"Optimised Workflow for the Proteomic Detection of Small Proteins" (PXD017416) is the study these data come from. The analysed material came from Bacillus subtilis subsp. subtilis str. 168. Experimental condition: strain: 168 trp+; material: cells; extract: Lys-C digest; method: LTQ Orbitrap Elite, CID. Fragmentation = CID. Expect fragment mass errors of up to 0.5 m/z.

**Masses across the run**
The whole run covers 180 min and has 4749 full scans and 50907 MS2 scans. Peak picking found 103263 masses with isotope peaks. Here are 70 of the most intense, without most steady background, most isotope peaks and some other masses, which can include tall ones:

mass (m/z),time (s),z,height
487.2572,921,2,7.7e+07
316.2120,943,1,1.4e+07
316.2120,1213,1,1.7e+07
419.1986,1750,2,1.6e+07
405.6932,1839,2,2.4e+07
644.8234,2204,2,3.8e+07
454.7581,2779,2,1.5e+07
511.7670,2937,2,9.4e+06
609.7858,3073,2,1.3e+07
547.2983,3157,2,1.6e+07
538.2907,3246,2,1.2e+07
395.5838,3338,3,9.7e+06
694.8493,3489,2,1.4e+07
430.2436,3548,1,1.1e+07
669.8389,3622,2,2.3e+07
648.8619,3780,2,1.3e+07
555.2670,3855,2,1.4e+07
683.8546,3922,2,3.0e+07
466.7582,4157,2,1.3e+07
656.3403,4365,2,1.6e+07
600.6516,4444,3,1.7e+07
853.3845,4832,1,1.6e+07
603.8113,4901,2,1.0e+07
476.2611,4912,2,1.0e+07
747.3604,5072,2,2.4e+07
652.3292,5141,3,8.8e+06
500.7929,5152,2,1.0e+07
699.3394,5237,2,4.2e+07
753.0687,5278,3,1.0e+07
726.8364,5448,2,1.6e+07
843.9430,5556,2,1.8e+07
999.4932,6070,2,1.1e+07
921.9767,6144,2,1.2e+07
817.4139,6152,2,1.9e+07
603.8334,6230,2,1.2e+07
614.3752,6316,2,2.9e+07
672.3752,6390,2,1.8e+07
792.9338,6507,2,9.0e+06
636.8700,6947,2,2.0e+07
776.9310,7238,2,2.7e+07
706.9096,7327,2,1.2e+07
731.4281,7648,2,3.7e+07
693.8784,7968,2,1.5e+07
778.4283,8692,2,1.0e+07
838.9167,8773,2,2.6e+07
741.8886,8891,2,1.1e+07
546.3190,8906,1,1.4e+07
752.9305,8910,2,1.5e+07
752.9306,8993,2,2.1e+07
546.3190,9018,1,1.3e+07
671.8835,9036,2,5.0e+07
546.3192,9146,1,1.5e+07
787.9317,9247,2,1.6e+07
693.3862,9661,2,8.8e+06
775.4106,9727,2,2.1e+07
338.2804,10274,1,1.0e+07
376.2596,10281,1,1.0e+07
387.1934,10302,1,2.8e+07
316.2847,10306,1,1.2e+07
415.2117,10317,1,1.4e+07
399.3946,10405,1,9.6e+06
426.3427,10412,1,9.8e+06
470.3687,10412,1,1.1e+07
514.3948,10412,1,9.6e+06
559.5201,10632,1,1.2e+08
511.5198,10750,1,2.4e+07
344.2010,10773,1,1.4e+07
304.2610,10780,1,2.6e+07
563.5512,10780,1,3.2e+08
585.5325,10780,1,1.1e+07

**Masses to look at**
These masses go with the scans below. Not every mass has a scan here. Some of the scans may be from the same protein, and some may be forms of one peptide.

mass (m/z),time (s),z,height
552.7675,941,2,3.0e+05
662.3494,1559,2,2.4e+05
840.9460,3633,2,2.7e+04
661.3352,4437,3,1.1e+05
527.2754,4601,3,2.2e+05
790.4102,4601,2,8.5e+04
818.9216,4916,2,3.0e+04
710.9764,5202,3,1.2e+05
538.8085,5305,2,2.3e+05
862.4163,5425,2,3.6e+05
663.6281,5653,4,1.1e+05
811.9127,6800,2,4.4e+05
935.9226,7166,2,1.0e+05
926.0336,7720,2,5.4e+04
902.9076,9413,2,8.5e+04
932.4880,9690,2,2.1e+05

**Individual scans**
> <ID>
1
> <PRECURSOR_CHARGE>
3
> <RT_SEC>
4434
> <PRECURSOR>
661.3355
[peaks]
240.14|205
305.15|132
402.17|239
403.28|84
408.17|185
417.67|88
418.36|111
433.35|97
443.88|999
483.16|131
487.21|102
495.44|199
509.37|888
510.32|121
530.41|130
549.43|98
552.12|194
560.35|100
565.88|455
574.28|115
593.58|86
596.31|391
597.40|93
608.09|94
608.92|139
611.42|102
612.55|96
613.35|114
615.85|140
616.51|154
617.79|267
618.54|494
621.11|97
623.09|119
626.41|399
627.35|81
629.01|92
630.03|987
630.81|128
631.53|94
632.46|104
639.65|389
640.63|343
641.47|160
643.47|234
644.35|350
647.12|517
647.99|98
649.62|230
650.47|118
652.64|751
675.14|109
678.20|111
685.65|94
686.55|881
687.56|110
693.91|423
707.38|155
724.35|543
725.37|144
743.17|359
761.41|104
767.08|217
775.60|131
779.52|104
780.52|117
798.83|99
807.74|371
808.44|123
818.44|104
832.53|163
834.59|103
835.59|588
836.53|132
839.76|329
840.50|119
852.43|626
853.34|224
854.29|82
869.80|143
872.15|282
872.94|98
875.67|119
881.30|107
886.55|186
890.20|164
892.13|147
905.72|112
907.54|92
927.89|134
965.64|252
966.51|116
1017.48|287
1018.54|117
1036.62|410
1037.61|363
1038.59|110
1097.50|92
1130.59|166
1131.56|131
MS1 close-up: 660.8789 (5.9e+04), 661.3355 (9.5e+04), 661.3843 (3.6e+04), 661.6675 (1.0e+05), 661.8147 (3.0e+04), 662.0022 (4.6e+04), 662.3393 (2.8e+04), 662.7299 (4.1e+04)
Marked peaks:
- y3 +TGK, 305.15
- y4 +Q, 433.35
- y5 +Y, 596.31
- y6 +Q, 724.35
- y7 +Q, 852.43
- y8++ +I, 483.16
- y14++, 835.59
- y15++ +L, 892.13
- b7++, 408.17
- b8 +A, 886.55
- b8++, 443.88
- b9 +M, 1017.48
- b9++, 509.37
- b10 +I, 1130.59
- b10++, 565.88
- b11++ +Q, 630.03
- b12++ +Q, 693.91
- b13++ +Y, 775.60
- b14++ +Q, 839.76
- b15++ +T, 890.20
- y6-NH3, 707.38
- y5 13C, 597.40
- y6 13C, 725.37
- y7 13C, 853.34
- b9 13C, 1018.54
- b10 13C, 1131.56
Likeliest peptide: (carb)-GVLHVHEAMIQQYQTGK
Confidence: likely, 70%
Protein: Acetyl-coenzyme A synthetase (acsA, P39062), if the peptide is right

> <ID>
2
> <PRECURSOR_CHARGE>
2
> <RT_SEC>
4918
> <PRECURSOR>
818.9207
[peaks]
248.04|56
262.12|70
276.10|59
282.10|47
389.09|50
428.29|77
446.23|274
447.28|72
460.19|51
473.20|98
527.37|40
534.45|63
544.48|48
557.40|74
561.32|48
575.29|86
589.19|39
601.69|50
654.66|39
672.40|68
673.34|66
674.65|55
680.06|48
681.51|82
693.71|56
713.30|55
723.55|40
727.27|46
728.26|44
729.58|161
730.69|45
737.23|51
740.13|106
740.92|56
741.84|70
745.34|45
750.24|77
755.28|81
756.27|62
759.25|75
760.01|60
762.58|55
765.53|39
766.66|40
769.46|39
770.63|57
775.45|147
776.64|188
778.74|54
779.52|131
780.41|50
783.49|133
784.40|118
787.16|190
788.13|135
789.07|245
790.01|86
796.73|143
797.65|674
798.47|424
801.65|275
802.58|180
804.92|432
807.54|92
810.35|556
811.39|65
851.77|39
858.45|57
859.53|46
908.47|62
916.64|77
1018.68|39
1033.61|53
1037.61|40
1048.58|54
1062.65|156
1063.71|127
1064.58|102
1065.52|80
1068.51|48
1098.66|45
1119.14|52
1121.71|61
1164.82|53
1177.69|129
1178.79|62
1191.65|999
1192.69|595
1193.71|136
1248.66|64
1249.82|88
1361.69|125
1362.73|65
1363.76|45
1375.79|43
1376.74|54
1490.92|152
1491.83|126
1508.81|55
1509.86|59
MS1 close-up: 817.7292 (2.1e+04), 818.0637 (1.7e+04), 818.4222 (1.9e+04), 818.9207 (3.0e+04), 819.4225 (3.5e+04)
Marked peaks:
- y2 +DK, 262.12
- y4 +PS, 446.23
- y5 +E, 575.29
- y7 +GF, 779.52
- y8 +E, 908.47
- y10 +LR, 1177.69
- y11 +A, 1248.66
- y12 +I, 1361.69
- y12++, 681.51
- y13 +F, 1508.81
- y13++, 755.28
- b2 +(cam)-AF, 276.10
- b4 +IA, 460.19
- b6 +LR, 729.58
- b7 +E, 858.45
- b9 +GF, 1062.65
- b10 +E, 1191.65
- b12 +PS, 1375.79
- y4-H2O, 428.29
- y5-H2O, 557.40
- b13 or y13-H2O, 1490.92
- p-H2O++, 810.35
- y4 13C, 447.28
- b6 13C, 730.69
- y7 13C, 780.41
- b9 13C, 1063.71
- y10 13C, 1178.79
- b10 13C, 1192.69
- y12 13C, 1362.73
- y13 13C, 1509.86
Likeliest peptide: (cam)-AFIALREGFEPSDK
Confidence: likely, 75%
Protein: Acetyl-coenzyme A synthetase (acsA, P39062), if the peptide is right

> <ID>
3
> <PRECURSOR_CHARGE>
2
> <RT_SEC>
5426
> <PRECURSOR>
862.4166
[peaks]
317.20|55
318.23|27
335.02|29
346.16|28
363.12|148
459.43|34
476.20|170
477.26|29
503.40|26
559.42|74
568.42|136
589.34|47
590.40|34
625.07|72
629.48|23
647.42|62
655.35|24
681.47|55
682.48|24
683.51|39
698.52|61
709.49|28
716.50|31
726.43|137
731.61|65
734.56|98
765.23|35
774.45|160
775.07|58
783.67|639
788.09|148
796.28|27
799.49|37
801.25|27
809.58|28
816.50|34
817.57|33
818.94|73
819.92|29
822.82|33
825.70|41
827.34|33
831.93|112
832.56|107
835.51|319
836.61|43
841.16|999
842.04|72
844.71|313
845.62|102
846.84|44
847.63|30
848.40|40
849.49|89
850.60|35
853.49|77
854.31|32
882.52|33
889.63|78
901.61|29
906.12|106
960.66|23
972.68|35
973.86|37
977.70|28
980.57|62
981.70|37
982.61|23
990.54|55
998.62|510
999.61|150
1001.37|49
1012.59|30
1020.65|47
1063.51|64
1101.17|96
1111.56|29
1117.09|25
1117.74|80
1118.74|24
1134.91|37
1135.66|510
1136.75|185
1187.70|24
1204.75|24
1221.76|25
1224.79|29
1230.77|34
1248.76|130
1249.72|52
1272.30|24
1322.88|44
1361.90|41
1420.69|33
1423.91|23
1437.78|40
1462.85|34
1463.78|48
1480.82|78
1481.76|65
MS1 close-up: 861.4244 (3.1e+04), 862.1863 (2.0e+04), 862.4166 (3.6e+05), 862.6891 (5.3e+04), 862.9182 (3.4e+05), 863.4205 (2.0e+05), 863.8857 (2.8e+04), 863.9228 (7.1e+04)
Marked peaks:
- y5, 503.40
- y6 +S, 590.40
- y7 +G, 647.42
- y8 +S, 734.56
- y9 +T, 835.51
- y10 +Y, 998.62
- y11 +H, 1135.66
- y11++, 568.42
- y12 +L, 1248.76
- y13 +L, 1361.90
- y15++ +GF, 783.67
- b3 +(carb)-DGF, 363.12
- b4 +L, 476.20
- b5 +L, 589.34
- b6 +H, 726.43
- b7 +Y, 889.63
- b8 +T, 990.54
- b11 +SGS, 1221.76
- b14 +TGT, 1480.82
- y7-H2O, 629.48
- y8-H2O, 716.50
- y10-H2O, 980.57
- y11-H2O, 1117.74
- y12-H2O, 1230.77
- y15-H2O++, 774.45
- b14-H2O, 1462.85
- a6, 698.52
- b4 13C, 477.26
- y9 13C, 836.61
- y10-H2O 13C, 981.70
- y10 13C, 999.61
- y11-H2O 13C, 1118.74
- y11 13C, 1136.75
- y12 13C, 1249.72
- b14 13C, 1481.76
Likeliest peptide: (carb)-DGFLLHYTSGSTGTPK
Confidence: probable, 85%
Protein: Acetyl-coenzyme A synthetase (acsA, P39062)

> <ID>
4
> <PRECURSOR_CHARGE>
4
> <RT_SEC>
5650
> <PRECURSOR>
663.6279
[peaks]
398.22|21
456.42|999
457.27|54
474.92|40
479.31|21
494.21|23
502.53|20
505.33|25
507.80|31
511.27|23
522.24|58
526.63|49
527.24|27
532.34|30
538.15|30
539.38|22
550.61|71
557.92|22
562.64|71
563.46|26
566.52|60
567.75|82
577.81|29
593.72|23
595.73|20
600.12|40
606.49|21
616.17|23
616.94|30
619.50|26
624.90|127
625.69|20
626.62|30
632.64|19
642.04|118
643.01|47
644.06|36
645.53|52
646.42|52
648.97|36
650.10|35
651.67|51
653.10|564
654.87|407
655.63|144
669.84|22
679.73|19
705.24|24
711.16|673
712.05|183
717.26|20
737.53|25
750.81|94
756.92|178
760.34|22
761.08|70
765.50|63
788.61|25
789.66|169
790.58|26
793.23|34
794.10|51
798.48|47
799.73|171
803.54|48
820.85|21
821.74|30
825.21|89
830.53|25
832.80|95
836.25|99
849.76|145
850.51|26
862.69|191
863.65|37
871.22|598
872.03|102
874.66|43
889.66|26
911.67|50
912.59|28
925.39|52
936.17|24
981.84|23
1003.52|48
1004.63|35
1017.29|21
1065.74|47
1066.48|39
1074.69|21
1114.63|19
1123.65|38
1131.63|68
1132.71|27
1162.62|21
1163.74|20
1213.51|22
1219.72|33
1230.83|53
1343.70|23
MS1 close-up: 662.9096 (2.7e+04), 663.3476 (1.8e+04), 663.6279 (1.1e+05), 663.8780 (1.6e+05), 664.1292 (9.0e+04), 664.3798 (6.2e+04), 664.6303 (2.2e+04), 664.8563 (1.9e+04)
Marked peaks:
- y8, 911.67
- y8++, 456.42
- y10 +PD, 1123.65
- y15++, 789.66
- y16++ +A, 825.21
- y23+++, 799.73
- y24+++ +V, 832.80
- b4, 522.24
- b7 +PAI, 803.54
- b9 +AE, 1003.52
- b10 +A, 1074.69
- b11 +G, 1131.63
- b13 +VI, 1343.70
- b17++, 871.22
- y12++ or y19+++, 654.87
- y21+++ or y13++, 711.16
- y22-H2O+++ or y22-NH3+++, 750.81
- y8 13C, 912.59
- b9 13C, 1004.63
- b11 13C, 1132.71
Likeliest peptide: (carb)-LVEHPAIAEAGVIGKPDPVRGEIIK
Confidence: likely, 80%
Protein: Acetyl-coenzyme A synthetase (acsA, P39062), if the peptide is right

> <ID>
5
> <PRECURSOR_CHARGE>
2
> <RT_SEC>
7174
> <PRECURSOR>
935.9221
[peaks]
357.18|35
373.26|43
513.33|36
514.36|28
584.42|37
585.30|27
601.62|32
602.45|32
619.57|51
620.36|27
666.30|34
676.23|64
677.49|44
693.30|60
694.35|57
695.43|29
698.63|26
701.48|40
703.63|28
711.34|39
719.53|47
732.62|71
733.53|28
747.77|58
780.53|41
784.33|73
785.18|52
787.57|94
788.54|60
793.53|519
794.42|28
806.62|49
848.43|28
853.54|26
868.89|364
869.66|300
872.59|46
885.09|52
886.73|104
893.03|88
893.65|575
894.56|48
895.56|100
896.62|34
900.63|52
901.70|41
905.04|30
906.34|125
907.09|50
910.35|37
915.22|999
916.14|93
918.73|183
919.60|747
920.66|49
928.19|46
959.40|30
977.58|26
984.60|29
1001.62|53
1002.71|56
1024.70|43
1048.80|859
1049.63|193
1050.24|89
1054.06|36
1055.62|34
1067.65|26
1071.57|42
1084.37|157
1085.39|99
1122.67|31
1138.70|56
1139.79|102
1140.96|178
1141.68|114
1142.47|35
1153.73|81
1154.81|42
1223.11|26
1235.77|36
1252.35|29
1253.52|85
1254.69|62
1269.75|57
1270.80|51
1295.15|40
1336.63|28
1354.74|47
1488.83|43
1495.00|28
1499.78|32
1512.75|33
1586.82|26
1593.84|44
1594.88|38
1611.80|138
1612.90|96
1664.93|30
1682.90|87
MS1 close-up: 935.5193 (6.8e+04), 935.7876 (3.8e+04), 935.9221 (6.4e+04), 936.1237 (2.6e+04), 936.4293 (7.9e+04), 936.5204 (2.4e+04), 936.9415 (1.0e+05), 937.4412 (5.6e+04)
Marked peaks: -
Likeliest peptide: no reliable match

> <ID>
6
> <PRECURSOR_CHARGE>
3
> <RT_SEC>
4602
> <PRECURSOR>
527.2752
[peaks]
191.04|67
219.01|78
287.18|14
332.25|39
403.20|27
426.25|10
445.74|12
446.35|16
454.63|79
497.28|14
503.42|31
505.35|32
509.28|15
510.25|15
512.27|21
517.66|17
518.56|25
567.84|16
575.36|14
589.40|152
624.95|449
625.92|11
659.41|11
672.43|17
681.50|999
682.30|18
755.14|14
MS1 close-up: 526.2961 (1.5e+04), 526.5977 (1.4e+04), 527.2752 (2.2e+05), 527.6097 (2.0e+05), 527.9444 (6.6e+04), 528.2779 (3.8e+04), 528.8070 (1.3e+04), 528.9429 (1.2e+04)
Marked peaks:
- y10++, 589.40
- y11++ +A, 624.95
- y12++ +I, 681.50
- b2 +AF, 219.01
- b3 +I, 332.25
- b4 +A, 403.20
- b9++, 503.42
- a2, 191.04
Likeliest peptide: AFIALREGFEPSDK
Confidence: confident, 99%
Protein: Acetyl-coenzyme A synthetase (acsA, P39062)

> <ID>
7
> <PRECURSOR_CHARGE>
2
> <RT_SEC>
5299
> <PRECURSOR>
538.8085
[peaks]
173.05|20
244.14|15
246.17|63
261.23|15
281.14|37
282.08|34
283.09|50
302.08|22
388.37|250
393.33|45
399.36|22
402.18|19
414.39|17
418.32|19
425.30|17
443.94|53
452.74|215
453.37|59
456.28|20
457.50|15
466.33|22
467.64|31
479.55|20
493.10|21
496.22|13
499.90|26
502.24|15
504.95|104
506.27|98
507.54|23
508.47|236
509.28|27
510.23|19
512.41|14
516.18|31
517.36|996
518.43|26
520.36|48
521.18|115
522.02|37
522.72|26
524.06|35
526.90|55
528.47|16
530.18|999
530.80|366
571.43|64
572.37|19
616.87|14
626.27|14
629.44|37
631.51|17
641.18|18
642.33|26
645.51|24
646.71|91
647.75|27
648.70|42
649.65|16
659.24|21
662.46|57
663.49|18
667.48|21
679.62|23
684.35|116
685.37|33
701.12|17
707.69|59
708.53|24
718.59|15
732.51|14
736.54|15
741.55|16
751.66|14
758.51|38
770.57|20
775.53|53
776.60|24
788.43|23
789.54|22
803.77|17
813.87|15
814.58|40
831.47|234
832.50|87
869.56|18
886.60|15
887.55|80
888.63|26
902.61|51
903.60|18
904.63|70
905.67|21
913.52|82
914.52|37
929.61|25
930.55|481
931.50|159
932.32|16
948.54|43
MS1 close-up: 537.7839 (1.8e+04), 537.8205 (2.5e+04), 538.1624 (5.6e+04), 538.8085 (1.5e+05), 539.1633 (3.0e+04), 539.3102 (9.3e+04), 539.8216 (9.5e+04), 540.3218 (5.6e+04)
Marked peaks:
- y2 +VK, 246.17
- y3 +F, 393.33
- y4 +L, 506.27
- y5 +R, 662.46
- y6 +I, 775.53
- y6++, 388.37
- y7 +E, 904.63
- y7++, 452.74
- b2 +(carb)-EE, 302.08
- b4 +IR, 571.43
- b5 +L, 684.35
- b6 +F, 831.47
- b7 +V, 930.55
- y5-NH3, 645.51
- y6-NH3, 758.51
- y7-NH3, 887.55
- b7-NH3, 913.52
- p-H2O++, 530.18
- b4 13C, 572.37
- y5 13C, 663.49
- b5 13C, 685.37
- y6 13C, 776.60
- b6 13C, 832.50
- y7-NH3 13C, 888.63
- y7 13C, 905.67
- b7-NH3 13C, 914.52
- b7 13C, 931.50
Likeliest peptide: (carb)-EEIRLFVK
Confidence: probable, 85%
Protein: Acetyl-coenzyme A synthetase (acsA, P39062)

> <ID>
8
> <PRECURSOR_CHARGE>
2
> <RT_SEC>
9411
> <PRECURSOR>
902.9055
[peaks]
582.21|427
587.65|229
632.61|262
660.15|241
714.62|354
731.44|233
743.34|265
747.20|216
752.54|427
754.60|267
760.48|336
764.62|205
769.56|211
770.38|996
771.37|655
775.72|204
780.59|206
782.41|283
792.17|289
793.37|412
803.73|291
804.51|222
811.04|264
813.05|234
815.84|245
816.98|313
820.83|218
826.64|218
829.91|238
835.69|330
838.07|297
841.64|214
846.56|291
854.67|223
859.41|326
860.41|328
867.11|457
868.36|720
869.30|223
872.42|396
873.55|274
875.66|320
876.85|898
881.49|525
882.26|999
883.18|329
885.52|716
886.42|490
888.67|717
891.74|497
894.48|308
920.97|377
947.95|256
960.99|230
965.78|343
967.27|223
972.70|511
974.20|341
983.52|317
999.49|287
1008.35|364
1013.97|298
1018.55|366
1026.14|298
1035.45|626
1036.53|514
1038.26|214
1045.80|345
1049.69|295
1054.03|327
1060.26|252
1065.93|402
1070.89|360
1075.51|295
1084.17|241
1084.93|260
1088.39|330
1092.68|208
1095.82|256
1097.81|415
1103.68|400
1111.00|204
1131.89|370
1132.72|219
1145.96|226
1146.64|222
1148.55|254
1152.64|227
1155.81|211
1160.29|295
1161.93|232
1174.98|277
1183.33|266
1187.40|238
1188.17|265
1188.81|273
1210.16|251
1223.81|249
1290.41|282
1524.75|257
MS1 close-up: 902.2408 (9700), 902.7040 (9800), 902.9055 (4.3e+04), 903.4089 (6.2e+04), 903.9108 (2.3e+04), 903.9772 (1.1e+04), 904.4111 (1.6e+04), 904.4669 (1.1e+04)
Marked peaks: -
Likeliest peptide: no confident match

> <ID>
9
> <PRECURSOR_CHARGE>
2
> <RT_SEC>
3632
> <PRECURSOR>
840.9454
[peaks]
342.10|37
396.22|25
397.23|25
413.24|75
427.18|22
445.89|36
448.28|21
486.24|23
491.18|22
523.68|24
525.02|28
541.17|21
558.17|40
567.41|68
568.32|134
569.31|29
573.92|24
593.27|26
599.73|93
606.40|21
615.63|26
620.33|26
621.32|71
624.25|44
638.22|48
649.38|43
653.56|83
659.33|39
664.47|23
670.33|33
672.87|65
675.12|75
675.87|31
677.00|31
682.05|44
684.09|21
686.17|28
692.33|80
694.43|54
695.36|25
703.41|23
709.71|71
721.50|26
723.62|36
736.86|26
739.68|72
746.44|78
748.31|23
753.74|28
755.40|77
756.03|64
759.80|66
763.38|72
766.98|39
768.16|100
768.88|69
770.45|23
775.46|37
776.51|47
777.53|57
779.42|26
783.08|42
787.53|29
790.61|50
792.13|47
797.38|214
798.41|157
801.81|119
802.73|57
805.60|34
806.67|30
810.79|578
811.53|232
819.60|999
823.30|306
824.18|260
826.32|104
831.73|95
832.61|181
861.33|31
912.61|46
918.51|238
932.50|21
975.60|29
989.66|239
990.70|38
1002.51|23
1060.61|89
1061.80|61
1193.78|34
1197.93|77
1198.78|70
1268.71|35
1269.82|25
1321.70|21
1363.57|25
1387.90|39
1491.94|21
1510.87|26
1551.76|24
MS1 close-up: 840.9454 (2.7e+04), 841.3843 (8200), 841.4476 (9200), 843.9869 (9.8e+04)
Marked peaks:
- y7, 918.51
- y8 +A, 989.66
- y9 +A, 1060.61
- y10++ +H, 599.73
- y11 +A, 1268.71
- b3 +(carb)-QGL, 342.10
- b4 +A, 413.24
- b6 +AH, 621.32
- b7 +A, 692.33
- b8 +A, 763.38
- b14++, 768.16
- y12-H2O, 1321.70
- b4-NH3, 396.22
- a6, 593.27
- p-H2O++, 831.73
- y8 13C, 990.70
- y9 13C, 1061.80
- y11 13C, 1269.82
Likeliest peptide: (carb)-QGLAAHAAPREIEFK
Confidence: probable, 85%
Protein: Acetyl-coenzyme A synthetase (acsA, P39062)

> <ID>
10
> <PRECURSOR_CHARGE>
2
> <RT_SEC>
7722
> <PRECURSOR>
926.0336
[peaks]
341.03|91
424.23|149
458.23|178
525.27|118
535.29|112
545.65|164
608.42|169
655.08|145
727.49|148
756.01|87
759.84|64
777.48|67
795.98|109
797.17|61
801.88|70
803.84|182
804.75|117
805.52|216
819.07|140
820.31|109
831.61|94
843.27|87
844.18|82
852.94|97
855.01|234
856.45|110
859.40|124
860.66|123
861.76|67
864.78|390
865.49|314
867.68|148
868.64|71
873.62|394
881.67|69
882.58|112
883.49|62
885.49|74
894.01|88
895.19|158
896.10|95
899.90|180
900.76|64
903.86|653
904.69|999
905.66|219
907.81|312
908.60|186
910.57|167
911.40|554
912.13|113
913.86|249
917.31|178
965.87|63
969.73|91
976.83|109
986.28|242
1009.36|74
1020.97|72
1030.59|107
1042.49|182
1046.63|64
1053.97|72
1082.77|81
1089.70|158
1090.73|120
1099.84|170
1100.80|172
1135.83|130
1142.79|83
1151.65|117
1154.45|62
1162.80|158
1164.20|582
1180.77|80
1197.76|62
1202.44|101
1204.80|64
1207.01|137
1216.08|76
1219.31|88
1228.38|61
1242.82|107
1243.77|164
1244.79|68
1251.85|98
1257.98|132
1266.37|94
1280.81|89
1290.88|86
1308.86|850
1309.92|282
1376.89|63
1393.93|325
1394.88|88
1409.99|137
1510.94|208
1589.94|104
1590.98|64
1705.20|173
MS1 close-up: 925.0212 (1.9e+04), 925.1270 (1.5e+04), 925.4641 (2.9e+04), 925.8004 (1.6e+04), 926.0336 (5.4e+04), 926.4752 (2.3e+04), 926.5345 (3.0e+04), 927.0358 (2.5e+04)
Marked peaks:
- y4, 458.23
- y6 +RI, 727.49
- y7 +E, 856.45
- y8 +L, 969.73
- y9 +L, 1082.77
- y11 +PE, 1308.86
- y11++, 655.08
- y12 +T, 1409.99
- y13 +T, 1510.94
- y13++, 756.01
- y14++ +V, 805.52
- b8, 882.58
- b11 +LER, 1280.81
- b12 +I, 1393.93
- b14 +PV, 1589.94
- b12-NH3, 1376.89
- p-H2O++, 917.31
- b8 13C, 883.49
- y11 13C, 1309.92
- b12 13C, 1394.88
- b14 13C, 1590.98
Likeliest peptide: (carb)-VVVTTPELLERIPVDK
Confidence: likely, 75%
Protein: Acetyl-coenzyme A synthetase (acsA, P39062), if the peptide is right

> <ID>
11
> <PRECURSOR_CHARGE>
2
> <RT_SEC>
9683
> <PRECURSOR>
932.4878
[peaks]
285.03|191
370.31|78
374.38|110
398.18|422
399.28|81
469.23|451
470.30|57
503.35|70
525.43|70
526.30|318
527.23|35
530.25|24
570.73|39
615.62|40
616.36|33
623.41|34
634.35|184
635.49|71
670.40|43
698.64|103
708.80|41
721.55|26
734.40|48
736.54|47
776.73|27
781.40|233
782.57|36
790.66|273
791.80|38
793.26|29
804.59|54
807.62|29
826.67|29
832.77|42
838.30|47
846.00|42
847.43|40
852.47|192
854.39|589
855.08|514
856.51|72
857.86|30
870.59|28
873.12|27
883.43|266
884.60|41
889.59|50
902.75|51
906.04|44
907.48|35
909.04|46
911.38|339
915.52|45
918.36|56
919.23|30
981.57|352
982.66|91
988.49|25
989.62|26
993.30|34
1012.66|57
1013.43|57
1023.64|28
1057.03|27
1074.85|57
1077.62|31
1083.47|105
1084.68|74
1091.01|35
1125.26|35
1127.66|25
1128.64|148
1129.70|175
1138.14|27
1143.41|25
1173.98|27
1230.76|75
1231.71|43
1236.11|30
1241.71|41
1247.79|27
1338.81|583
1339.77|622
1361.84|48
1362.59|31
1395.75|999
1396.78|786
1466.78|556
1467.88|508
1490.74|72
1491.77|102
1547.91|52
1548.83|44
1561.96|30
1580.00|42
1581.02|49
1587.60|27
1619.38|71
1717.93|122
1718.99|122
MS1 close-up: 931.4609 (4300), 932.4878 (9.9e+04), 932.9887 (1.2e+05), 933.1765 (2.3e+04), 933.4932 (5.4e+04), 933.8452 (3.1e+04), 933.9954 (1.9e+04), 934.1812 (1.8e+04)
Marked peaks:
- y4, 374.38
- y5 +E, 503.35
- y6 +M, 634.35
- y7 +F, 781.40
- y8 +A, 852.47
- y9 +E, 981.57
- y10 +F, 1128.64
- y11 +L, 1241.71
- y12 +P, 1338.81
- y13 +G, 1395.75
- y13++, 698.64
- y14 +A, 1466.78
- y15++ +I, 790.66
- y17++ +GA, 854.39
- b3 +(carb)-IGA, 285.03
- b4 +I, 398.18
- b5 +A, 469.23
- b6 +G, 526.30
- b7 +P, 623.41
- b8 +L, 736.54
- b9 +F, 883.43
- b10 +E, 1012.66
- b11 +A, 1083.47
- b12 +F, 1230.76
- b13 +M, 1361.84
- b14 +E, 1490.74
- b15 +G, 1547.91
- b17 +AV, 1717.93
- y6-H2O, 616.36
- y15-H2O, 1561.96
- a4, 370.31
- b4 13C, 399.28
- b5 13C, 470.30
- b6 13C, 527.23
- y6 13C, 635.49
- y7 13C, 782.57
- b9 13C, 884.60
- y9 13C, 982.66
- b12 13C, 1231.71
- y13 13C, 1396.78
- y14 13C, 1467.88
- b15 13C, 1548.83
- b17 13C, 1718.99
Likeliest peptide: (carb)-IGAIAGPLFEAFMEGAVK
Confidence: probable, 90%
Protein: Acetyl-coenzyme A synthetase (acsA, P39062)

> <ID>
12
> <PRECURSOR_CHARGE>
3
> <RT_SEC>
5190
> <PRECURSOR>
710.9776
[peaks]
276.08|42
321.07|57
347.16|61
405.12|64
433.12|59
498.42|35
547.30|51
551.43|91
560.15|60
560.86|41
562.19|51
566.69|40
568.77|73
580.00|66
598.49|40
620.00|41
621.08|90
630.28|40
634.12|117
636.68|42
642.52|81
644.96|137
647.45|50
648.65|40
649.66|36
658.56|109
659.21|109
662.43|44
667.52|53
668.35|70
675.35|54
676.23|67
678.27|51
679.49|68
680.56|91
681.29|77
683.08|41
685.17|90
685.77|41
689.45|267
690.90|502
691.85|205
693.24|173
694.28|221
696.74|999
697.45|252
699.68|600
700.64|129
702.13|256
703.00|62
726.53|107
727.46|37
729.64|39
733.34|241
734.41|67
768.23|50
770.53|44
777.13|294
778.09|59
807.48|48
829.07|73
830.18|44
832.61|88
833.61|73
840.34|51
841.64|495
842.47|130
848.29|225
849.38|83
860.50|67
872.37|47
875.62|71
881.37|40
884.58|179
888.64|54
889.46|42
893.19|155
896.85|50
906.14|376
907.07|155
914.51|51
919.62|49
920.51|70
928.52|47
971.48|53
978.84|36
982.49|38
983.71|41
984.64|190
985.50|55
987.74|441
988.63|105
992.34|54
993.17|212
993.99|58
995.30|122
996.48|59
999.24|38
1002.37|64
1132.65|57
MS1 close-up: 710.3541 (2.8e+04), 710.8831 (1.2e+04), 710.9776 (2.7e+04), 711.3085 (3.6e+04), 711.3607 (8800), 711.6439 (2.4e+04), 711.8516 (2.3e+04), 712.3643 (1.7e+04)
Marked peaks:
- y2 +EK, 276.08
- y3 +A, 347.16
- y5 +AE, 547.30
- y6 +W, 733.34
- y7 +D, 848.29
- y8 +F, 995.30
- y10++ +RH, 644.96
- y11++ +Y, 726.53
- y12++ +T, 777.13
- y13++ +E, 841.64
- y14++ +E, 906.14
- y15++ +Y, 987.74
- b2 +(carb)-NY, 321.07
- b7, 999.24
- b9++ +HF, 642.52
- b10++ +D, 699.68
- b13++ +WAE, 893.19
- b15++ +AE, 993.17
- b10-H2O++, 690.90
- y6 13C, 734.41
- y7 13C, 849.38
- y8 13C, 996.48
Likeliest peptide: (carb)-NYEETYRHFDWAEAEK
Confidence: likely, 65%
Protein: Acetyl-coenzyme A synthetase (acsA, P39062), if the peptide is right

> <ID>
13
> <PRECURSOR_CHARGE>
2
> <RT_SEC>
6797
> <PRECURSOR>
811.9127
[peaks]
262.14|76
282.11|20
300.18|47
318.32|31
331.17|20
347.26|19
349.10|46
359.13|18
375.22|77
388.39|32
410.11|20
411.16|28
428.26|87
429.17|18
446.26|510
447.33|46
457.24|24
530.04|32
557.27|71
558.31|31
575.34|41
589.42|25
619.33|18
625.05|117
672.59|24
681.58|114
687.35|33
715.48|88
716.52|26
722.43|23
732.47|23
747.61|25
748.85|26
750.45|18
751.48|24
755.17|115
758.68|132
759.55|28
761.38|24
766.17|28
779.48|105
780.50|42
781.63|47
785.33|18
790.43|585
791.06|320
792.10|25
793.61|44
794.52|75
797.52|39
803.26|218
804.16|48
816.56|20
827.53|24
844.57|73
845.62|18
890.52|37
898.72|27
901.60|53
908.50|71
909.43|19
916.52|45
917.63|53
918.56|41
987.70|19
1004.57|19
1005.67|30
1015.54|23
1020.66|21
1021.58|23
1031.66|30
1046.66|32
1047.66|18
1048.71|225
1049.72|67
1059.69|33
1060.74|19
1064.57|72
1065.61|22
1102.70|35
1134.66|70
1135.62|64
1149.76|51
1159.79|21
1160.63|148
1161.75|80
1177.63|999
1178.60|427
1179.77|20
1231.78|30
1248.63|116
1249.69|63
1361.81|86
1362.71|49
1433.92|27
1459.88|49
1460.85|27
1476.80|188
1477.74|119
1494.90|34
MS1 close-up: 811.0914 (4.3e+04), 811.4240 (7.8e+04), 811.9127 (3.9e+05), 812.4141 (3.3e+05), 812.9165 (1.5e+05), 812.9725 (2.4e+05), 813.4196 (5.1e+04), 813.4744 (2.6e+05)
Marked peaks:
- y3 +SDK, 349.10
- y5 +EP, 575.34
- y6 +F, 722.43
- y7 +G, 779.48
- y8 +E, 908.50
- y9 +R, 1064.57
- y10 +L, 1177.63
- y11 +A, 1248.63
- y11++, 625.05
- y13++ +FI, 755.17
- b3 +(carb)-AFI, 375.22
- b6 +ALR, 715.48
- b7 +E, 844.57
- b8 +G, 901.60
- b9 +F, 1048.71
- b13, 1476.80
- y3-H2O, 331.17
- y5-H2O, 557.27
- y7-H2O, 761.38
- y8-H2O, 890.52
- b7-NH3, 827.53
- b9-NH3, 1031.66
- a3, 347.26
- a7, 816.56
- a9, 1020.66
- b4-H2O or y4-H2O, 428.26
- y4 or b4, 446.26
- y12++ or b12++, 681.58
- b10-NH3 or y10-NH3, 1160.63
- y12 or b12, 1361.81
- p-H2O++, 803.26
- b6 13C, 716.52
- y7 13C, 780.50
- b7 13C, 845.62
- y8 13C, 909.43
- b9 13C, 1049.72
- y9 13C, 1065.61
- y10 13C, 1178.60
- y11 13C, 1249.69
- b13 13C, 1477.74
Likeliest peptide: (carb)-AFIALREGFEPSDK
Confidence: probable, 90%
Protein: Acetyl-coenzyme A synthetase (acsA, P39062)

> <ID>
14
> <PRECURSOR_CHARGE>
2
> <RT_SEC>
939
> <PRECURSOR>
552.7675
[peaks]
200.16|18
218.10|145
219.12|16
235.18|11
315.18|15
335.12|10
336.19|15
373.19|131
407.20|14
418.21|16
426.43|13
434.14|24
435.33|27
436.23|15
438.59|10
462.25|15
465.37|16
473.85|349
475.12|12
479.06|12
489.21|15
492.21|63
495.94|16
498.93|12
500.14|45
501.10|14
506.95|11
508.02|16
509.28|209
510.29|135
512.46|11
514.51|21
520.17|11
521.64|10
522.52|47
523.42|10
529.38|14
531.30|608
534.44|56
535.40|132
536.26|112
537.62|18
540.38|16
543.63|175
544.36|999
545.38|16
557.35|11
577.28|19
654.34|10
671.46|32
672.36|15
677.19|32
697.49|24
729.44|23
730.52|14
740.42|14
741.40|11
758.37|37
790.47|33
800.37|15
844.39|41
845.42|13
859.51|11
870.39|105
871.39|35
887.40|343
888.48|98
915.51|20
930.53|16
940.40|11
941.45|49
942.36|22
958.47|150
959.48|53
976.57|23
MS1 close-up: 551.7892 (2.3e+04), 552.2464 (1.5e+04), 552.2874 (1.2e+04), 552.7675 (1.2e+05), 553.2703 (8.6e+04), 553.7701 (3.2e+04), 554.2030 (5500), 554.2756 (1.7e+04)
Marked peaks:
- y2 +AK, 218.10
- y4 +SE, 434.14
- y7 +LEN, 790.47
- y8++ +R, 473.85
- b5, 671.46
- b6 +S, 758.37
- b7 +E, 887.40
- b8 +A, 958.47
- y5-NH3, 531.30
- b7-NH3, 870.39
- b8-NH3, 941.45
- p-H2O++, 543.63
- b5 13C, 672.36
- b7-NH3 13C, 871.39
- b7 13C, 888.48
- b8-NH3 13C, 942.36
- b8 13C, 959.48
Likeliest peptide: (carb)-DRLENSEAK
Confidence: probable, 85%
Protein: Acetyl-coenzyme A synthetase (acsA, P39062)

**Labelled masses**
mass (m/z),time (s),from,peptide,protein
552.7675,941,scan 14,(carb)-DRLENSEAK,acsA
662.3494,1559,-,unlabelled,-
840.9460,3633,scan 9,(carb)-QGLAAHAAPREIEFK,acsA
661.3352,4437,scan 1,(carb)-GVLHVHEAMIQQYQTGK (uncertain),"acsA, if the peptide is right"
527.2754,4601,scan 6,AFIALREGFEPSDK,acsA
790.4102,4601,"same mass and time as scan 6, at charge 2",AFIALREGFEPSDK,acsA
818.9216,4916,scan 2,(cam)-AFIALREGFEPSDK (uncertain),"acsA, if the peptide is right"
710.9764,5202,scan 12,(carb)-NYEETYRHFDWAEAEK (uncertain),"acsA, if the peptide is right"
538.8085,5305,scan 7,(carb)-EEIRLFVK,acsA
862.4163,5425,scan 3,(carb)-DGFLLHYTSGSTGTPK,acsA
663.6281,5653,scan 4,(carb)-LVEHPAIAEAGVIGKPDPVRGEIIK (uncertain),"acsA, if the peptide is right"
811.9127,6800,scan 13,(carb)-AFIALREGFEPSDK,acsA
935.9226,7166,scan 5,unlabelled,-
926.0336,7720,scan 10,(carb)-VVVTTPELLERIPVDK (uncertain),"acsA, if the peptide is right"
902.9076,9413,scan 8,unlabelled,-
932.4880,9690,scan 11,(carb)-IGAIAGPLFEAFMEGAVK,acsA

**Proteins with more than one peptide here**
- Scans 3, 6, 7, 9, 11, 13 and 14: 6 peptides of Acetyl-coenzyme A synthetase (acsA, P39062). These scans cover residues 122-148, 207-222, 501-514 and 517-539 of its 572 residues. Scans 1, 2, 4, 10 and 12 may belong here too.